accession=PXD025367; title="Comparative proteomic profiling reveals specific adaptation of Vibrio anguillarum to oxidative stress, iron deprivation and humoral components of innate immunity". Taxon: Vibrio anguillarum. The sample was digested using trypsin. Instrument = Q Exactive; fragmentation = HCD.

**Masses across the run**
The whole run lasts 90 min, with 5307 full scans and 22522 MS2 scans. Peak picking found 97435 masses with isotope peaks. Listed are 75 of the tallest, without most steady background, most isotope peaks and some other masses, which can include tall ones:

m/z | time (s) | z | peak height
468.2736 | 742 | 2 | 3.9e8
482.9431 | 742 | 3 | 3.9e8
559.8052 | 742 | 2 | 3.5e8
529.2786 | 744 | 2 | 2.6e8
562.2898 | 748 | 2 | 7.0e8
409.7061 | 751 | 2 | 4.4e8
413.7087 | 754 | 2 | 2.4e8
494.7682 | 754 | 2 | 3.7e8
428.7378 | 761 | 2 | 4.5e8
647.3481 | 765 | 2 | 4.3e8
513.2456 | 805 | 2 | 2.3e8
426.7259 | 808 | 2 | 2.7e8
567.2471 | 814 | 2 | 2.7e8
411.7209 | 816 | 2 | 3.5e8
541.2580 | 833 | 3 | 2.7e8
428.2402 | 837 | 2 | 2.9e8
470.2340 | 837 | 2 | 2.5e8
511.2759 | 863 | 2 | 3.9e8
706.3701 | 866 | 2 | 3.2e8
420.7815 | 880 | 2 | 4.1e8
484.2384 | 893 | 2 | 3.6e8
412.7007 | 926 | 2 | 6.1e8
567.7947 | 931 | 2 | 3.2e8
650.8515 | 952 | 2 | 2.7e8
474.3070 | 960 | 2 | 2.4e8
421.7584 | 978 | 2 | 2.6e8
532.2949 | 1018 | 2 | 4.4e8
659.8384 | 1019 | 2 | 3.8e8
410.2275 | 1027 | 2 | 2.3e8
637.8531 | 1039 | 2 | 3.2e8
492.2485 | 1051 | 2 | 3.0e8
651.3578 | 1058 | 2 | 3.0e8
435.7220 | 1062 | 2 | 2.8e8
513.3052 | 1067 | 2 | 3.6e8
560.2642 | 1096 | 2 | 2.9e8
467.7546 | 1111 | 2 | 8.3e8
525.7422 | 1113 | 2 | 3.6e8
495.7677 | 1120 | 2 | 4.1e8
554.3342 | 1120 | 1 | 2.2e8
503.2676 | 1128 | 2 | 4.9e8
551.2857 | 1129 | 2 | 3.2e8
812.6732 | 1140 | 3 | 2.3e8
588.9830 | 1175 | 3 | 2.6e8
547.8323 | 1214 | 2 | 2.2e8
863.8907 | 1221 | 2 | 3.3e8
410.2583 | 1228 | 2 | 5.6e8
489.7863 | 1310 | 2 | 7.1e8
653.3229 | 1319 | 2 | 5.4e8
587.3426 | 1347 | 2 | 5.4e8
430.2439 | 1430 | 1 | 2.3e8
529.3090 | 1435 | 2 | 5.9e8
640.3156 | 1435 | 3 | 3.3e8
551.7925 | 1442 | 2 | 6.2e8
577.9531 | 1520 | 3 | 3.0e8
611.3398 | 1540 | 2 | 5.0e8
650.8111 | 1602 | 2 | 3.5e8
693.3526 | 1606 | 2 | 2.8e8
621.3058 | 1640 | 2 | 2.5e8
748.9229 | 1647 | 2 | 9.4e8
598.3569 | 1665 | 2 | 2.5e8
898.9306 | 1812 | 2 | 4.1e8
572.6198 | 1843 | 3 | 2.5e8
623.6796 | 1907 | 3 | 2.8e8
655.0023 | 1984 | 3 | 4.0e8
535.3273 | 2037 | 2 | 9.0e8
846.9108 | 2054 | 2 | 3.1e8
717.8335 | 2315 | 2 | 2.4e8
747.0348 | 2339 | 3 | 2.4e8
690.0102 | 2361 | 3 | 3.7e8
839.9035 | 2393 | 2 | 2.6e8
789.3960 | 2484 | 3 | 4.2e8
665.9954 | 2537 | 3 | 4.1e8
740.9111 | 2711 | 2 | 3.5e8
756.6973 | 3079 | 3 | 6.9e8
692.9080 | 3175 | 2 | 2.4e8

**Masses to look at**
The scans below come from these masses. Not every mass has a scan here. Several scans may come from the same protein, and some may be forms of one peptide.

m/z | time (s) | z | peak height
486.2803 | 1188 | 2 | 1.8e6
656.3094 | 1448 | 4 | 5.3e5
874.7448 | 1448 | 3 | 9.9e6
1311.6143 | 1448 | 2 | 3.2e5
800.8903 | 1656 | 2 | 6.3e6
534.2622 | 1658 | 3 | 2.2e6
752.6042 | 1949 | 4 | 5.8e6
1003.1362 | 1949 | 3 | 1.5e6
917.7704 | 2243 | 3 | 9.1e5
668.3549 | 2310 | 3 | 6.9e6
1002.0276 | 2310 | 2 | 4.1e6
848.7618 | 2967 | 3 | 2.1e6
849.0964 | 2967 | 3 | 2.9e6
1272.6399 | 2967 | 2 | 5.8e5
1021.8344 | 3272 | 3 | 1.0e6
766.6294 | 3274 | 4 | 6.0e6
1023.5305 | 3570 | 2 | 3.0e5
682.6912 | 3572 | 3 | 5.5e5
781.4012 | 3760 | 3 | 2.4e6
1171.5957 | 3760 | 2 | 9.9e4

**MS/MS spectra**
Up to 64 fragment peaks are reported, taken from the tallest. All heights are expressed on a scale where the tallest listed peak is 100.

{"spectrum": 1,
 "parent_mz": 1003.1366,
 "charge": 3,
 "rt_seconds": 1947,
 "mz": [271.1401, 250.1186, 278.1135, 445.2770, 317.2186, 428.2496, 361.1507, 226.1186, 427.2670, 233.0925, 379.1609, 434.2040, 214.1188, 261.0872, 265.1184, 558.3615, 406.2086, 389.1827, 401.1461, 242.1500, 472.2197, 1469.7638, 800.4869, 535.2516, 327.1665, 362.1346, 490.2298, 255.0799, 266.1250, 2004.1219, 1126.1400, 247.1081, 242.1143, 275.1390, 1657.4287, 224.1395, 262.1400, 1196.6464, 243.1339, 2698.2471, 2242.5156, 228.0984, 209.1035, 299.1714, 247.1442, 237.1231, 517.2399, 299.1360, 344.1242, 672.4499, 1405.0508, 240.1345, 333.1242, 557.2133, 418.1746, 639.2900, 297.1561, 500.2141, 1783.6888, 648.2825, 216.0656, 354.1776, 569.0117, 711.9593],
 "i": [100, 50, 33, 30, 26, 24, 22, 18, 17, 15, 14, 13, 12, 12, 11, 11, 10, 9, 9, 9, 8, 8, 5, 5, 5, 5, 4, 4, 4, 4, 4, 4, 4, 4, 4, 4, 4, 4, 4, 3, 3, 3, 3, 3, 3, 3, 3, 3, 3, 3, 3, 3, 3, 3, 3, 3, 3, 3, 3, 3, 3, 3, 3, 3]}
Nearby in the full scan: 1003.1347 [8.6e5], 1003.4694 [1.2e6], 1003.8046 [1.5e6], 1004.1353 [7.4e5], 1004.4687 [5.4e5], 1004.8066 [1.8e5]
Rank 1: GVNYTMSSAC[Carbamidomethyl]ATSAHC[Carbamidomethyl]IGHAMELIQLGK 90%
Protein: 3-oxoacyl-[acyl-carrier-protein] synthase 1 (fabB, A0A191W5F1)
Assigned peaks: {"271.1401": "b3", "445.2770": "y4", "317.2186": "y3", "428.2496": "y4-NH3", "361.1507": "NYT-H2O internal", "427.2670": "y4-H2O", "379.1609": "NYT internal", "434.2040": "b4", "558.3615": "y5", "406.2086": "a4", "1469.7638": "y13", "800.4869": "y7", "535.2516": "b5", "266.1250": "GHA internal", "1196.6464": "y11", "299.1714": "QLG internal", "517.2399": "b5-H2O", "333.1242": "C[Carbamidomethyl]AT internal", "648.2825": "b6-H2O"}

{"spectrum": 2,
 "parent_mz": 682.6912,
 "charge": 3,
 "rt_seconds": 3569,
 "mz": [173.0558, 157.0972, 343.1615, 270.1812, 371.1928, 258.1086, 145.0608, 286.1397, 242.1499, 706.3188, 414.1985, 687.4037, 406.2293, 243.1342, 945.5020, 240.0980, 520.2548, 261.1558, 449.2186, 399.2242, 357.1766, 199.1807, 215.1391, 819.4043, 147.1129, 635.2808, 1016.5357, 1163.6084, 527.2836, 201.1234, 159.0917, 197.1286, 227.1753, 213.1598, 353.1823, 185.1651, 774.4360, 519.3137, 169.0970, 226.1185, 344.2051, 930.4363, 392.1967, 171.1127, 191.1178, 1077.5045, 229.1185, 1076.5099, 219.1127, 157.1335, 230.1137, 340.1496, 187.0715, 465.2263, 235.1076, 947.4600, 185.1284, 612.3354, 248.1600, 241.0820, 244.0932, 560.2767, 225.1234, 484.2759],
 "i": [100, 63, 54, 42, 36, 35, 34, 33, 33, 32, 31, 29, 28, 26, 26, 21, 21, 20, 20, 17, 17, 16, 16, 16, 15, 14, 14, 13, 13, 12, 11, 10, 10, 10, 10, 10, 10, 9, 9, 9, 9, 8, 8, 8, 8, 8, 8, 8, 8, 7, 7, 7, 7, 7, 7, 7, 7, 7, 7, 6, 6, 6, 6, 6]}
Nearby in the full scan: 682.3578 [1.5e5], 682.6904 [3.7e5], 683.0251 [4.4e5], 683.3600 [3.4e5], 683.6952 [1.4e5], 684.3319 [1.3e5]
Rank 1: [Carbamyl]-ELGAIQEVFAGNSPAISATK 85%
Protein: 3-oxoacyl-[acyl-carrier-protein] synthase 1 (fabB, A0A191W5F1)
Assigned peaks: {"173.0558": "b1", "343.1615": "b3", "371.1928": "IQE internal", "145.0608": "a1", "286.1397": "b2", "242.1499": "LGA internal", "414.1985": "b4", "687.4037": "y7", "406.2293": "y4", "945.5020": "y10", "357.1766": "QEV internal", "147.1129": "y1", "1016.5357": "y11", "1163.6084": "y12", "527.2836": "b5", "353.1823": "IQE-H2O internal", "774.4360": "y8", "519.3137": "y5", "344.2051": "y7^2", "248.1600": "y2"}

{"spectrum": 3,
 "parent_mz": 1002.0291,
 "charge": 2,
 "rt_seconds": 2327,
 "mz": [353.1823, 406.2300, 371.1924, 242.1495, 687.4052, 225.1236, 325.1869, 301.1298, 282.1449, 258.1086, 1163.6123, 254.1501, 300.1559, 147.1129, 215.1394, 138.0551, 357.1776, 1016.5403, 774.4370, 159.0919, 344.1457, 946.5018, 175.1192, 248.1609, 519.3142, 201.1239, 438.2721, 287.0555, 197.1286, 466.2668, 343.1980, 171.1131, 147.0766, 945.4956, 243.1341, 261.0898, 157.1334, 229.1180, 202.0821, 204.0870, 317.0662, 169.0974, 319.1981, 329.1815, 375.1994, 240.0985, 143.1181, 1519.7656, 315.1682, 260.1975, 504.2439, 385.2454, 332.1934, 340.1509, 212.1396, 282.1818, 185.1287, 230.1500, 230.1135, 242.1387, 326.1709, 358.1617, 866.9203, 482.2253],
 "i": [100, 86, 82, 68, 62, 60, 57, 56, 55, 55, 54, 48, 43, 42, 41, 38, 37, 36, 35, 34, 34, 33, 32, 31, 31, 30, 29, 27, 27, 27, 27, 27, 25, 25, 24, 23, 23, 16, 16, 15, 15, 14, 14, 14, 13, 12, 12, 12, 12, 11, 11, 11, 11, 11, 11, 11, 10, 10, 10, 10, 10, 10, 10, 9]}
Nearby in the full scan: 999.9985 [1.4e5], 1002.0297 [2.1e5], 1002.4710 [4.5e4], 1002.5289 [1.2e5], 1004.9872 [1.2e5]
Compared with scan 2, this peptide measures about 43.01 Da lighter. Recurring here: scan 2's y2, y4, y5, y7, y8, y10, y11 and y12. Shifted by that mass: that scan's b2 to 243.1341, b3 to 300.1559, b4 to 371.1924.
Rank 1: ELGAIQEVFAGNSPAISATK 99%
Protein: 3-oxoacyl-[acyl-carrier-protein] synthase 1 (fabB, A0A191W5F1)
Assigned peaks: {"353.1823": "b4-H2O", "406.2300": "y4", "371.1924": "b4", "242.1495": "IQ internal", "687.4052": "y7", "225.1236": "b2-H2O", "282.1449": "b3-H2O", "258.1086": "QE internal", "1163.6123": "y12", "300.1559": "b3", "147.1129": "y1", "215.1394": "a2", "357.1776": "QEV internal", "1016.5403": "y11", "774.4370": "y8", "248.1609": "y2", "519.3142": "y5", "201.1239": "IS internal", "466.2668": "b5-H2O", "343.1980": "a4", "171.1131": "LG internal", "945.4956": "y10", "243.1341": "b2", "157.1334": "AI-CO internal", "229.1180": "EV internal", "202.0821": "NS internal", "169.0974": "PA internal", "319.1981": "y3", "240.0985": "QE-H2O internal", "143.1181": "LG-CO internal", "1519.7656": "y15", "504.2439": "QEVF internal", "282.1818": "PAI internal", "185.1287": "AI internal", "230.1500": "y2-H2O", "230.1135": "QE-CO internal"}

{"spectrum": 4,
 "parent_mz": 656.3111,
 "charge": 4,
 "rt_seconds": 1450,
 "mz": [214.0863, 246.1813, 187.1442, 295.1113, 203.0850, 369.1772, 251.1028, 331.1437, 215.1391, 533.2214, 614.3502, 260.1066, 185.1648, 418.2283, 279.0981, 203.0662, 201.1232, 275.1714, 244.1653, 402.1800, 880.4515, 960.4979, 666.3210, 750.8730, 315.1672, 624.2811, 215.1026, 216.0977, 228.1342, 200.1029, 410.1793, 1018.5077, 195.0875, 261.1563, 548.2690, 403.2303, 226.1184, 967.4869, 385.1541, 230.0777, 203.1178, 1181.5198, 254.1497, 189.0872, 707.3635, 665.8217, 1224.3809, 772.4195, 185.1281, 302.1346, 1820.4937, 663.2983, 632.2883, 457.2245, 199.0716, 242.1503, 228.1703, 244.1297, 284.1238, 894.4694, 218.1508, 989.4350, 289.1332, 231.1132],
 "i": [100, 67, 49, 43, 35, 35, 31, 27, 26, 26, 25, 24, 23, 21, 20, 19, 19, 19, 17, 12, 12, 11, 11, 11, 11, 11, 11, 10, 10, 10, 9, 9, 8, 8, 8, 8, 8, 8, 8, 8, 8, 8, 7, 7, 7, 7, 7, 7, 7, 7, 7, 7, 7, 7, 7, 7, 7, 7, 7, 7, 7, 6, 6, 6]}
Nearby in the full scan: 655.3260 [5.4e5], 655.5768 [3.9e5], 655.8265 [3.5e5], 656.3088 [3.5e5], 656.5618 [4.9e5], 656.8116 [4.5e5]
Rank 1: MAMQAVDSVDYVNTHGTSTPVGDVK 90%
Protein: 3-oxoacyl-[acyl-carrier-protein] synthase 1 (fabB, A0A191W5F1)
Assigned peaks: {"246.1813": "y2", "203.0850": "b2", "533.2214": "b5", "614.3502": "y6", "418.2283": "y4", "960.4979": "y10", "632.2883": "b6", "228.1703": "y2-H2O"}

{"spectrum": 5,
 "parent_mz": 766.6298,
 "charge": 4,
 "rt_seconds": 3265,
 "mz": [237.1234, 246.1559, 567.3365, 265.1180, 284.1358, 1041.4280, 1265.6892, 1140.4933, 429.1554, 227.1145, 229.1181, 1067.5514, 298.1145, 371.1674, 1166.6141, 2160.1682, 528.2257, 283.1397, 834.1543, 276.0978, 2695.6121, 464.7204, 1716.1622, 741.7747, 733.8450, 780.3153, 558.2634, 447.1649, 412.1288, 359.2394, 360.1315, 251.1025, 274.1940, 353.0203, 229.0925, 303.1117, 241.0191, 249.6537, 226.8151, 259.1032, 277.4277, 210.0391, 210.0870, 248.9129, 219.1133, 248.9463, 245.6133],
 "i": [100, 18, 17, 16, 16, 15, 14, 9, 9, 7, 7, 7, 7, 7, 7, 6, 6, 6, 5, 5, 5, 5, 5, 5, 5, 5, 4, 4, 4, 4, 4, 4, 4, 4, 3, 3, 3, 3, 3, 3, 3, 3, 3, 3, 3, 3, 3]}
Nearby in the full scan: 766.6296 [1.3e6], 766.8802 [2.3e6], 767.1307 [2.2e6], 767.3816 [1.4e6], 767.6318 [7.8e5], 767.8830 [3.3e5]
Rank 1: TYDADRDGFVISGGGGMVVVEELEHALAR 90%
Protein: 3-oxoacyl-[acyl-carrier-protein] synthase 1 (fabB, A0A191W5F1)
Assigned peaks: {"237.1234": "a2", "246.1559": "y2", "567.3365": "y5", "265.1180": "b2", "1041.4280": "b9", "1265.6892": "y11", "1140.4933": "b10", "229.1181": "VE internal", "1067.5514": "y9", "1166.6141": "y10", "359.2394": "y3", "229.0925": "GGGG internal", "303.1117": "GGGM internal", "259.1032": "SGGG internal"}

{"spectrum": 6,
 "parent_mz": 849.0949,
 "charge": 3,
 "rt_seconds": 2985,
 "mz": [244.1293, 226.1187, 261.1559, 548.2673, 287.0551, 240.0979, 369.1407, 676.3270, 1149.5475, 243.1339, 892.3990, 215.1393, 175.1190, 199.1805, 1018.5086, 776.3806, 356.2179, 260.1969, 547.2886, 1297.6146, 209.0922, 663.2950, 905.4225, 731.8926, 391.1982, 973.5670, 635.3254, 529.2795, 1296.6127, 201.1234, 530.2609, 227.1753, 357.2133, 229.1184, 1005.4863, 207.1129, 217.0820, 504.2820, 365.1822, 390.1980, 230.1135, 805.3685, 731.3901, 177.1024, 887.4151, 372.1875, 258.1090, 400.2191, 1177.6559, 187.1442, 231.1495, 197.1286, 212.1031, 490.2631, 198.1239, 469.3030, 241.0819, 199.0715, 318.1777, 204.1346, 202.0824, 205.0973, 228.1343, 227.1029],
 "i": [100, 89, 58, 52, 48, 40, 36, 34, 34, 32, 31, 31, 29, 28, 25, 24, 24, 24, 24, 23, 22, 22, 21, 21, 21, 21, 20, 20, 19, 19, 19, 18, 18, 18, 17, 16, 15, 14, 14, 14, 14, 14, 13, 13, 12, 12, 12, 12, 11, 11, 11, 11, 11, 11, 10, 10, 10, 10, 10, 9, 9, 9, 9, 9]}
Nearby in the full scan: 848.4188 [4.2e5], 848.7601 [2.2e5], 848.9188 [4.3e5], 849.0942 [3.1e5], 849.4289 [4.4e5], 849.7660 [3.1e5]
Rank 1: EQELTTVMSNSFGFGGTNATLVIK picked at isotope +1 55%
Protein: 3-oxoacyl-[acyl-carrier-protein] synthase 1 (fabB, A0A191W5F1), if the peptide is right
Assigned peaks: {"240.0979": "b2-H2O", "369.1407": "b3-H2O", "260.1969": "y2", "973.5670": "y10", "230.1135": "a2", "258.1090": "b2", "1177.6559": "y12", "241.0819": "b2-NH3"}

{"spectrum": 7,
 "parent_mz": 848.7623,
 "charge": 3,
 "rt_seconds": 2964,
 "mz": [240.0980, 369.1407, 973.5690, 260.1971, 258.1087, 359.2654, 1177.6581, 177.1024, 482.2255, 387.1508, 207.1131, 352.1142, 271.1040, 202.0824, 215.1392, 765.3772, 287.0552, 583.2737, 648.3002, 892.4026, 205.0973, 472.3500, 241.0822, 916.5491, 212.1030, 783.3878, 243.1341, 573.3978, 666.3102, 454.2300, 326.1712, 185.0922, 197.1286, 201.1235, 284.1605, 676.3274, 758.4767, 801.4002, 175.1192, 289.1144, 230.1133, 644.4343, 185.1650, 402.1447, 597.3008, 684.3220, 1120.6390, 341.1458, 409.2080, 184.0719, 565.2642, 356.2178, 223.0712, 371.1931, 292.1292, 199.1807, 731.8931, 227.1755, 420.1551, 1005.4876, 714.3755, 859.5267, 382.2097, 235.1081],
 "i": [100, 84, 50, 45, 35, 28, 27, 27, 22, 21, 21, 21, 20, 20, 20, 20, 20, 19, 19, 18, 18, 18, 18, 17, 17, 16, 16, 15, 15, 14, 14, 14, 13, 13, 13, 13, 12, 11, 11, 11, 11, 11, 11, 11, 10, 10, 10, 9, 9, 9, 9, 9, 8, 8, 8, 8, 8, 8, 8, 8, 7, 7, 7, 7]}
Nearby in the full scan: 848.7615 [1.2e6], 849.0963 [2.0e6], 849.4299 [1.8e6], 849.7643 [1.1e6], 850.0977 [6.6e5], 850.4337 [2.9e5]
Rank 1: EQELTTVMSNSFGFGGTNATLVIK 99%
Protein: 3-oxoacyl-[acyl-carrier-protein] synthase 1 (fabB, A0A191W5F1)
Assigned peaks: {"240.0980": "b2-H2O", "369.1407": "b3-H2O", "973.5690": "y10", "260.1971": "y2", "258.1087": "b2", "359.2654": "y3", "1177.6581": "y12", "177.1024": "FG-CO internal", "482.2255": "b4-H2O", "387.1508": "b3", "207.1131": "SF-CO internal", "271.1040": "SNS-H2O internal", "202.0824": "SN internal", "215.1392": "LT internal", "583.2737": "b5-H2O", "205.0973": "FG internal", "472.3500": "y4", "241.0822": "b2-NH3", "916.5491": "y9", "783.3878": "b7-H2O", "243.1341": "EL internal", "573.3978": "y5", "197.1286": "LT-H2O internal", "201.1235": "TV internal", "758.4767": "y7", "801.4002": "b7", "289.1144": "SNS internal", "230.1133": "a2", "644.4343": "y6", "684.3220": "b6-H2O", "1120.6390": "y11", "184.0719": "SN-H2O internal", "371.1931": "QEL internal", "292.1292": "SFG internal", "420.1551": "MSNS internal", "859.5267": "y8", "235.1081": "SF internal"}
Likely interfering peptide: LIELVEESGISELEISEGEESVR [z=3] - y1 175.1192, b2 227.1755, b3 356.2178, y6 676.3274, y8 892.4026, y9 1005.4876

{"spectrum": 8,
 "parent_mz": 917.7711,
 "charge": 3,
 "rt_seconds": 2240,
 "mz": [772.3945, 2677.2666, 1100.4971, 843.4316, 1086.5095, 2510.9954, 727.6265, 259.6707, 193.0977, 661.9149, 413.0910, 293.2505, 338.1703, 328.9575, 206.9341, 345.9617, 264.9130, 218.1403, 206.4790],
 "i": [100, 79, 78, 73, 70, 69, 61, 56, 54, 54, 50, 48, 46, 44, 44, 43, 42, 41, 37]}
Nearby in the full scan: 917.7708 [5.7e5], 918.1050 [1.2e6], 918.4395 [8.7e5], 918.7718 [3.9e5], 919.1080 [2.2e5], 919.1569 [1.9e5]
Rank 1: IYGEIVGYGATSDGYDM[Oxidation]VAPSGEGAVR picked at isotope +1 60%
Protein: 3-oxoacyl-[acyl-carrier-protein] synthase 1 (fabB, A0A191W5F1), if the peptide is right
Assigned peaks: {"772.3945": "y8", "843.4316": "y9", "338.1703": "y7^2"}

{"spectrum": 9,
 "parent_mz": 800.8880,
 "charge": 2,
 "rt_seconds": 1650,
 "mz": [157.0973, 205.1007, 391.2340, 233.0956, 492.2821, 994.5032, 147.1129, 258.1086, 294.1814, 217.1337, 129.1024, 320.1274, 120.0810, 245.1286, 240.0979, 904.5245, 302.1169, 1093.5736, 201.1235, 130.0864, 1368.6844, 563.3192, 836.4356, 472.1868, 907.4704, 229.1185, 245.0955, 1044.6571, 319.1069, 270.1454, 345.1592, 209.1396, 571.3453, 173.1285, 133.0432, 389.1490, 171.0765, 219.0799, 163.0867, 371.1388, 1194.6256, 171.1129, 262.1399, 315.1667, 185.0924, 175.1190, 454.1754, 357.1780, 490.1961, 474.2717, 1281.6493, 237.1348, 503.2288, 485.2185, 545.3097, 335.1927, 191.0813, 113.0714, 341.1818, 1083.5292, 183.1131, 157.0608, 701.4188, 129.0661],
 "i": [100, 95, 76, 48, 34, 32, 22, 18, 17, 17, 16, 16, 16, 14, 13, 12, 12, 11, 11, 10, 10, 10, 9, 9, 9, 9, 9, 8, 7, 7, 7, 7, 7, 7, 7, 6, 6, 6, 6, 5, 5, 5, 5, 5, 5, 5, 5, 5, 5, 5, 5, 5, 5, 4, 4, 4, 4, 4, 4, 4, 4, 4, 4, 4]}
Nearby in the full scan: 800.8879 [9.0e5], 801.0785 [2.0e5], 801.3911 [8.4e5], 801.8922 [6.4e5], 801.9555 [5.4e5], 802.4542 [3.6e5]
Rank 1: TMSSTVSAC[Carbamidomethyl]LATPFK 99%
Protein: 3-oxoacyl-[acyl-carrier-protein] synthase 1 (fabB, A0A191W5F1)
Assigned peaks: {"205.1007": "a2", "391.2340": "y3", "233.0956": "b2", "492.2821": "y4", "994.5032": "y9", "147.1129": "y1", "294.1814": "y2", "217.1337": "PF-CO internal", "129.1024": "y1-H2O", "320.1274": "b3", "120.0810": "F immonium", "245.1286": "PF internal", "302.1169": "b3-H2O", "1093.5736": "y10", "201.1235": "TV internal", "130.0864": "y1-NH3", "1368.6844": "y13", "563.3192": "y5", "836.4356": "y7", "907.4704": "y8", "319.1069": "SAC[Carbamidomethyl] internal", "270.1454": "ATP internal", "345.1592": "AC[Carbamidomethyl]L internal", "173.1285": "TV-CO internal", "133.0432": "C(cam) immonium", "389.1490": "b4-H2O", "219.0799": "MS internal", "1194.6256": "y11", "490.1961": "b5-H2O", "474.2717": "y4-H2O", "1281.6493": "y12", "545.3097": "y5-H2O", "183.1131": "TV-H2O internal"}

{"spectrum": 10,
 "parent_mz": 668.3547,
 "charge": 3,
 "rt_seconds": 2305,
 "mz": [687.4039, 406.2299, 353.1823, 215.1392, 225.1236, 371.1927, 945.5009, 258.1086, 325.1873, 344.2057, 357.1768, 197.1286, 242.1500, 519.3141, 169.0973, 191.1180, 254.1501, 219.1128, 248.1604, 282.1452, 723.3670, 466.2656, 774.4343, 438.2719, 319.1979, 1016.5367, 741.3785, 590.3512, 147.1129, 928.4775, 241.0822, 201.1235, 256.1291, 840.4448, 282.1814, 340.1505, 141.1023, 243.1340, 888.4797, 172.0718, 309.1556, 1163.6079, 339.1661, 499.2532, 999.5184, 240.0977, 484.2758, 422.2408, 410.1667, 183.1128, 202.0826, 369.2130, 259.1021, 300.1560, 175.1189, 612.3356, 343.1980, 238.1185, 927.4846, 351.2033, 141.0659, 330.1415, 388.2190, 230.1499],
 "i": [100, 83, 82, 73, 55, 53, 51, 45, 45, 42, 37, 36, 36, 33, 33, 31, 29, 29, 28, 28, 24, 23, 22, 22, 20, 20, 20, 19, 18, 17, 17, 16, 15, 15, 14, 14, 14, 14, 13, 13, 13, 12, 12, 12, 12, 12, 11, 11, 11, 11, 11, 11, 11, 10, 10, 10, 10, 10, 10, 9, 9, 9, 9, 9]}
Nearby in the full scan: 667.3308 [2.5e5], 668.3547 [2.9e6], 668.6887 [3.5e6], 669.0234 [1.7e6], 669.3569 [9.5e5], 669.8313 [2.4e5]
The same neutral mass as scan 3, at another charge and at about the same time. Shared peaks include scan 3's y3, y4, y5, y7, y8, y10, y11 and y12.
Rank 1: ELGAIQEVFAGNSPAISATK 99%
Protein: 3-oxoacyl-[acyl-carrier-protein] synthase 1 (fabB, A0A191W5F1)
Assigned peaks: {"687.4039": "y7", "406.2299": "y4", "353.1823": "b4-H2O", "215.1392": "a2", "225.1236": "b2-H2O", "371.1927": "b4", "945.5009": "y10", "258.1086": "QE internal", "344.2057": "y7^2", "357.1768": "QEV internal", "242.1500": "IQ internal", "519.3141": "y5", "169.0973": "PA internal", "191.1180": "FA-CO internal", "219.1128": "FA internal", "248.1604": "y2", "282.1452": "b3-H2O", "723.3670": "b7-H2O", "466.2656": "b5-H2O", "774.4343": "y8", "319.1979": "y3", "1016.5367": "y11", "741.3785": "b7", "590.3512": "y6", "147.1129": "y1", "928.4775": "y10-NH3", "201.1235": "IS internal", "256.1291": "SPA internal", "840.4448": "b8", "282.1814": "PAI internal", "141.1023": "PA-CO internal", "243.1340": "b2", "888.4797": "y9", "172.0718": "GN internal", "1163.6079": "y12", "339.1661": "QEV-H2O internal", "999.5184": "y11-NH3", "240.0977": "QE-H2O internal", "484.2758": "b5", "183.1128": "IS-H2O internal", "202.0826": "NS internal", "369.2130": "SPAI internal", "259.1021": "GNS internal", "300.1560": "b3", "612.3356": "b6", "343.1980": "a4", "238.1185": "SPA-H2O internal", "927.4846": "y10-H2O", "330.1415": "AGNS internal", "388.2190": "y4-H2O", "230.1499": "y2-H2O"}

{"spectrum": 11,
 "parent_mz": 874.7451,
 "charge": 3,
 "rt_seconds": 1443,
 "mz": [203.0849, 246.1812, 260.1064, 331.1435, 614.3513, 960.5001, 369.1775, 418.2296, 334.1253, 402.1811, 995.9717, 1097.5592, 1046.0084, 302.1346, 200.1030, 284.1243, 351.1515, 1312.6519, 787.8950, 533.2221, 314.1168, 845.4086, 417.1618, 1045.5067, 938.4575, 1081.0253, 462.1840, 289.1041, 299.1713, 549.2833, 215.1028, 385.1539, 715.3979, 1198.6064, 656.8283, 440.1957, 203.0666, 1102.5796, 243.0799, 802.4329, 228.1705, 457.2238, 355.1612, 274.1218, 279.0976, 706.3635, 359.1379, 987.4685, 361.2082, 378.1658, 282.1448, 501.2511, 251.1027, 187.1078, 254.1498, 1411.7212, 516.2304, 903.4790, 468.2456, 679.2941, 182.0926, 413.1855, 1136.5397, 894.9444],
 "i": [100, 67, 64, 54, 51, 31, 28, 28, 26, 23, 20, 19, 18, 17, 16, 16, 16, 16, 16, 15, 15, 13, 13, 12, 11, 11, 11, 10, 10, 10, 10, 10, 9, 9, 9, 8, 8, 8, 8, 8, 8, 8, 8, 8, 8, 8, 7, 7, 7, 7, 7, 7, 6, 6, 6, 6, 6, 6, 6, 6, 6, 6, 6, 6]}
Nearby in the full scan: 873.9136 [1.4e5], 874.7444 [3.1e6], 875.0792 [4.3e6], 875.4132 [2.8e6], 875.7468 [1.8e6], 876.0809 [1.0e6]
Same neutral mass as scan 4, at another charge and at about the same time. Recurring here: that scan's b2, b5, y2, y4, y6 and y10.
Rank 1: MAMQAVDSVDYVNTHGTSTPVGDVK 99%
Protein: 3-oxoacyl-[acyl-carrier-protein] synthase 1 (fabB, A0A191W5F1)
Assigned peaks: {"203.0849": "b2", "246.1812": "y2", "260.1064": "MQ internal", "331.1435": "AMQ internal", "614.3513": "y6", "960.5001": "y10", "369.1775": "PVGD internal", "418.2296": "y4", "334.1253": "b3", "402.1811": "AMQA internal", "995.9717": "y19^2", "1097.5592": "y11", "1046.0084": "y20^2 iso1", "302.1346": "VDS internal", "200.1030": "QA internal", "284.1243": "VDS-H2O internal", "1312.6519": "y13", "787.8950": "y15^2", "533.2221": "b5", "845.4086": "y16^2", "417.1618": "DSVD internal", "1045.5067": "y20^2", "938.4575": "y18^2", "1081.0253": "y21^2", "462.1840": "b4", "299.1713": "QAV internal", "549.2833": "y11^2", "215.1028": "VD internal", "715.3979": "y7", "1198.6064": "y12", "656.8283": "y13^2", "203.0666": "DS internal", "802.4329": "y8", "228.1705": "y2-H2O", "279.0976": "DY internal", "706.3635": "y14^2", "361.2082": "y3", "378.1658": "VDY internal", "251.1027": "DY-CO internal", "187.1078": "SV internal", "254.1498": "PVG internal", "1411.7212": "y14", "903.4790": "y9", "468.2456": "PVGDV internal", "1136.5397": "y22-NH3^2", "894.9444": "y17^2"}

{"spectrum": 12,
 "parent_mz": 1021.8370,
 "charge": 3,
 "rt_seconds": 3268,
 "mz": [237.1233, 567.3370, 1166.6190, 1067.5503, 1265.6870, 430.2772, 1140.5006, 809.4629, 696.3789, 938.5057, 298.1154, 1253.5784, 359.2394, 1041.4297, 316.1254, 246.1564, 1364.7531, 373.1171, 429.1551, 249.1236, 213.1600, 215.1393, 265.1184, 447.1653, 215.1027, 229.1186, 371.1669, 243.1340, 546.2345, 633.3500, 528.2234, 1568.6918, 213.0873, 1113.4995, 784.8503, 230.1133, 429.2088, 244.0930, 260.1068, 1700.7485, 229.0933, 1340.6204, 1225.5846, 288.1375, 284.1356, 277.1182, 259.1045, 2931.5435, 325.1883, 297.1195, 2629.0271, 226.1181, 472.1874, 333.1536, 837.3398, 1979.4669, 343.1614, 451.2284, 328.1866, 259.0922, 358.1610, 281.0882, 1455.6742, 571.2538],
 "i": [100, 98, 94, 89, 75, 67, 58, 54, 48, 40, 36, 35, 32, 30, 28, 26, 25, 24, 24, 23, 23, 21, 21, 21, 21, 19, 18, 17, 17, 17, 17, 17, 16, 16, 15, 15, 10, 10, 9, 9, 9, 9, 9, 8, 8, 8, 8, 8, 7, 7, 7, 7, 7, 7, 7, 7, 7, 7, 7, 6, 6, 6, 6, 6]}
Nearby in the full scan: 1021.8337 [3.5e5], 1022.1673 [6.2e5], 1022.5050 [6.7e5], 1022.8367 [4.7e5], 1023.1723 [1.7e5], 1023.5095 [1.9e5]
The same neutral mass as scan 5, at another charge and at about the same time. Recurring here: that scan's b9, b10, y2, y3, y5, y9, y10 and y11.
Rank 1: TYDADRDGFVISGGGGMVVVEELEHALAR 99%
Protein: 3-oxoacyl-[acyl-carrier-protein] synthase 1 (fabB, A0A191W5F1)
Assigned peaks: {"237.1233": "a2", "567.3370": "y5", "1166.6190": "y10", "1067.5503": "y9", "1265.6870": "y11", "430.2772": "y4", "1140.5006": "b10", "809.4629": "y7", "696.3789": "y6", "938.5057": "y8", "1253.5784": "b11", "359.2394": "y3", "1041.4297": "b9", "246.1564": "y2", "1364.7531": "y12", "213.1600": "VI internal", "215.1393": "EL-CO internal", "265.1184": "b2", "229.1186": "VE internal", "243.1340": "EL internal", "633.3500": "y11^2", "1568.6918": "b16", "784.8503": "b16^2", "229.0933": "GGGG internal", "1340.6204": "b12", "1225.5846": "a11", "288.1375": "GMV internal", "259.1045": "SGGG internal", "837.3398": "b7", "451.2284": "LEHA internal", "328.1866": "VVE internal", "259.0922": "EE internal", "358.1610": "VEE internal"}

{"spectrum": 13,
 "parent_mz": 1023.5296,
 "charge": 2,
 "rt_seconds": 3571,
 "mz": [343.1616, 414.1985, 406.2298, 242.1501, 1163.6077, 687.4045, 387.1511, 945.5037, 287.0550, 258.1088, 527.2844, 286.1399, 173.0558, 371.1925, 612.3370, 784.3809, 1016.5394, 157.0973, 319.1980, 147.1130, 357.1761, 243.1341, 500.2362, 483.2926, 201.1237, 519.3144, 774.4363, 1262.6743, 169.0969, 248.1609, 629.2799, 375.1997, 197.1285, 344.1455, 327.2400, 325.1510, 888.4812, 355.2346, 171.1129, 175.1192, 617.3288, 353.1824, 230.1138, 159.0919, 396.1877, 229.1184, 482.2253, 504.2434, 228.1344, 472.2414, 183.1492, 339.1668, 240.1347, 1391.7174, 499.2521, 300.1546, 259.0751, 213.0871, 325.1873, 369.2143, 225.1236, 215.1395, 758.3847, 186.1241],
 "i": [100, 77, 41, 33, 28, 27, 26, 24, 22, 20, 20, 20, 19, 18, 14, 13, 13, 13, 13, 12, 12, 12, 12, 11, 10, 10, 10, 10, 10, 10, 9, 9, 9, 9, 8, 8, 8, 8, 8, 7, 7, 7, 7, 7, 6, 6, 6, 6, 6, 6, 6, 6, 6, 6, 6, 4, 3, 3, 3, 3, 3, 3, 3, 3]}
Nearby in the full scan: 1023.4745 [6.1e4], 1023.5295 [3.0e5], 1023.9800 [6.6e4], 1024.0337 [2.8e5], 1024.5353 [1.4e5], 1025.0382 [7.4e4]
Same neutral mass as scan 2, in a different charge state and at about the same time. Recurring here: scan 2's y2, y4, y5, y7, y8, y10, y11 and y12.
Rank 1: [Carbamyl]-ELGAIQEVFAGNSPAISATK 90%
Protein: 3-oxoacyl-[acyl-carrier-protein] synthase 1 (fabB, A0A191W5F1)
Assigned peaks: {"343.1616": "b3", "414.1985": "b4", "406.2298": "y4", "242.1501": "IQ internal", "1163.6077": "y12", "687.4045": "y7", "945.5037": "y10", "258.1088": "QE internal", "527.2844": "b5", "286.1399": "b2", "173.0558": "b1", "371.1925": "IQE internal", "784.3809": "b7", "1016.5394": "y11", "319.1980": "y3", "147.1130": "y1", "357.1761": "QEV internal", "201.1237": "IS internal", "519.3144": "y5", "774.4363": "y8", "1262.6743": "y13", "169.0969": "PA internal", "248.1609": "y2", "325.1510": "b3-H2O", "888.4812": "y9", "355.2346": "LGAI internal", "171.1129": "LG internal", "353.1824": "IQE-H2O internal", "230.1138": "QE-CO internal", "396.1877": "b4-H2O", "229.1184": "EV internal", "504.2434": "QEVF internal", "339.1668": "QEV-H2O internal", "1391.7174": "y14", "369.2143": "SPAI internal"}

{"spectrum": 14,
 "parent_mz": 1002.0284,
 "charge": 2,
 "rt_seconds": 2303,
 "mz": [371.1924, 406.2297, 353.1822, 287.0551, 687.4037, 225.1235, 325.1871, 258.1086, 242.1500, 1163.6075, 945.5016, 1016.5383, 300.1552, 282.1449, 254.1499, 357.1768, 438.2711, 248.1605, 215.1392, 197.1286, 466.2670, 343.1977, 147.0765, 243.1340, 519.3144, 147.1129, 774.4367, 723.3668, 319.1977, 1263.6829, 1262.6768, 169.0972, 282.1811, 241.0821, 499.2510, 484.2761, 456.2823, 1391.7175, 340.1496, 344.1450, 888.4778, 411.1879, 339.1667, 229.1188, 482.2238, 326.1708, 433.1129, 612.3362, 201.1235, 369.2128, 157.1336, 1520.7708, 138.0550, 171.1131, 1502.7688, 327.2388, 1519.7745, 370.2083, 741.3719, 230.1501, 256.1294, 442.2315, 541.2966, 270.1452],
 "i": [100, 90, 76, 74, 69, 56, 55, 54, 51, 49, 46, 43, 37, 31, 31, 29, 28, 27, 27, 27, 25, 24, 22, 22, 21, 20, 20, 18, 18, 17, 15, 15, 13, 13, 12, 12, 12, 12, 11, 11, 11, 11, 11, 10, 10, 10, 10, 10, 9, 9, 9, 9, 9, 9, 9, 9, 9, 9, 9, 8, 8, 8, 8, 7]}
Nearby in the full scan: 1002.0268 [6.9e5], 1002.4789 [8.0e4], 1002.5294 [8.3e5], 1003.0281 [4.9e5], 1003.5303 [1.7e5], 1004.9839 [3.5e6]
The same neutral mass as scan 10, at another charge and at about the same time. Recurring here: that scan's y4, y5, y7, y8, y9, y10, y11 and y12.
Rank 1: ELGAIQEVFAGNSPAISATK 99%
Protein: 3-oxoacyl-[acyl-carrier-protein] synthase 1 (fabB, A0A191W5F1)
Assigned peaks: {"371.1924": "b4", "406.2297": "y4", "353.1822": "b4-H2O", "687.4037": "y7", "225.1235": "b2-H2O", "258.1086": "QE internal", "242.1500": "IQ internal", "1163.6075": "y12", "945.5016": "y10", "1016.5383": "y11", "300.1552": "b3", "282.1449": "b3-H2O", "357.1768": "QEV internal", "248.1605": "y2", "215.1392": "a2", "466.2670": "b5-H2O", "343.1977": "a4", "243.1340": "b2", "519.3144": "y5", "147.1129": "y1", "774.4367": "y8", "723.3668": "b7-H2O", "319.1977": "y3", "1263.6829": "y13 iso1", "1262.6768": "y13", "169.0972": "PA internal", "282.1811": "PAI internal", "484.2761": "b5", "456.2823": "a5", "1391.7175": "y14", "888.4778": "y9", "339.1667": "QEV-H2O internal", "229.1188": "EV internal", "612.3362": "b6", "201.1235": "IS internal", "369.2128": "SPAI internal", "1520.7708": "y15 iso1", "171.1131": "LG internal", "1519.7745": "y15", "370.2083": "GAIQ internal", "741.3719": "b7", "230.1501": "y2-H2O", "256.1294": "SPA internal", "442.2315": "AIQE internal", "541.2966": "PAISAT internal"}

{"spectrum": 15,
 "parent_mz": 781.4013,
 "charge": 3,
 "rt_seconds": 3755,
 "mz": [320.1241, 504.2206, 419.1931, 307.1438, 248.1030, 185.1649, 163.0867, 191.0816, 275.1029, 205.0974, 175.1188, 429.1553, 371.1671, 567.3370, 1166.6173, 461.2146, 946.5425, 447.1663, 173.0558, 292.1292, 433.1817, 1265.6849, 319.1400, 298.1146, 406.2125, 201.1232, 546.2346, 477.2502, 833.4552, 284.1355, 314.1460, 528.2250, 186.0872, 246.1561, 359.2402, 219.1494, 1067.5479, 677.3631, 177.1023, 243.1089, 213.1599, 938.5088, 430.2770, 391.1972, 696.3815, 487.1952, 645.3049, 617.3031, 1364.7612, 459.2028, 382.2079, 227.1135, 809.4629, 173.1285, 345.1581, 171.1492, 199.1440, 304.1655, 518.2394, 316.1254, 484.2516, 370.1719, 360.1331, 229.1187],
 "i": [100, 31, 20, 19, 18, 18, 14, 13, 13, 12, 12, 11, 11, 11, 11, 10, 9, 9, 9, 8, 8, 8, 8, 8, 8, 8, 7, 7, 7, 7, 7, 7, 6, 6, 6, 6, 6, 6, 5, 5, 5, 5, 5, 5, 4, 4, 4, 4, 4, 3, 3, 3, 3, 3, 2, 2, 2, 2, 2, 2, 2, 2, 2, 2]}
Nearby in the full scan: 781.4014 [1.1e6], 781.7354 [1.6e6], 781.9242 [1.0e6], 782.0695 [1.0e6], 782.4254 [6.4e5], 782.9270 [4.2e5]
Compared with scan 12, this peptide measures about 721.31 Da lighter. The peaks in common include that scan's y5, y6, y7, y8, y9, y10, y11 and y12. Shifted by that mass: scan 12's b9 to 320.1241 (b3 here), b10 to 419.1931 (b4 here).
Rank 1: DGFVISGGGGMVVVEELEHALAR 99%
Protein: 3-oxoacyl-[acyl-carrier-protein] synthase 1 (fabB, A0A191W5F1)
Assigned peaks: {"320.1241": "b3", "419.1931": "b4", "175.1188": "y1", "567.3370": "y5", "1166.6173": "y10", "173.0558": "b2", "292.1292": "a3", "1265.6849": "y11", "246.1561": "y2", "359.2402": "y3", "1067.5479": "y9", "938.5088": "y8", "430.2770": "y4", "391.1972": "a4", "696.3815": "y6", "1364.7612": "y12", "809.4629": "y7", "345.1581": "GGMV internal", "304.1655": "GFV internal"}

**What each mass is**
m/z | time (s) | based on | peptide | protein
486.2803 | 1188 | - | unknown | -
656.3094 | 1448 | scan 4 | MAMQAVDSVDYVNTHGTSTPVGDVK | fabB
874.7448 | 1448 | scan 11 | MAMQAVDSVDYVNTHGTSTPVGDVK | fabB
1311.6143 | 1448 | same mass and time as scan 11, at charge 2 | MAMQAVDSVDYVNTHGTSTPVGDVK | fabB
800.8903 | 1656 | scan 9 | TMSSTVSAC[Carbamidomethyl]LATPFK | fabB
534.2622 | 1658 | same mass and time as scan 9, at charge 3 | TMSSTVSAC[Carbamidomethyl]LATPFK | fabB
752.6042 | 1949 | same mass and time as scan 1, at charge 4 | GVNYTMSSAC[Carbamidomethyl]ATSAHC[Carbamidomethyl]IGHAMELIQLGK | fabB
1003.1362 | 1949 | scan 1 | GVNYTMSSAC[Carbamidomethyl]ATSAHC[Carbamidomethyl]IGHAMELIQLGK | fabB
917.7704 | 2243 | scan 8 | IYGEIVGYGATSDGYDM[Oxidation]VAPSGEGAVR picked at isotope +1 (uncertain) | fabB, if the peptide is right
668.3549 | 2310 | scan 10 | ELGAIQEVFAGNSPAISATK | fabB
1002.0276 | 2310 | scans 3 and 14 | ELGAIQEVFAGNSPAISATK | fabB
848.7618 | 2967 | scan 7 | EQELTTVMSNSFGFGGTNATLVIK | fabB
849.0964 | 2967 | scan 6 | EQELTTVMSNSFGFGGTNATLVIK picked at isotope +1 (uncertain) | fabB, if the peptide is right
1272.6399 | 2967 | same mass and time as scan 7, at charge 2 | EQELTTVMSNSFGFGGTNATLVIK | fabB
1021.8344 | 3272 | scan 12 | TYDADRDGFVISGGGGMVVVEELEHALAR | fabB
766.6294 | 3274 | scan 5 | TYDADRDGFVISGGGGMVVVEELEHALAR | fabB
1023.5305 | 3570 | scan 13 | [Carbamyl]-ELGAIQEVFAGNSPAISATK | fabB
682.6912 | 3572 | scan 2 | [Carbamyl]-ELGAIQEVFAGNSPAISATK | fabB
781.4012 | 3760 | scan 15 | DGFVISGGGGMVVVEELEHALAR | fabB
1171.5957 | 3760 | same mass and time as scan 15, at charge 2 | DGFVISGGGGMVVVEELEHALAR | fabB

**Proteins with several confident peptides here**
- Scans 1, 2, 3, 4, 5, 7, 9, 10, 11, 12, 13, 14 and 15: 7 peptides of 3-oxoacyl-[acyl-carrier-protein] synthase 1 (fabB, A0A191W5F1). These scans cover residues 135-149, 152-179, 219-247, 281-325 and 376-399 of its 403 residues. Scans 6 and 8 may belong here too.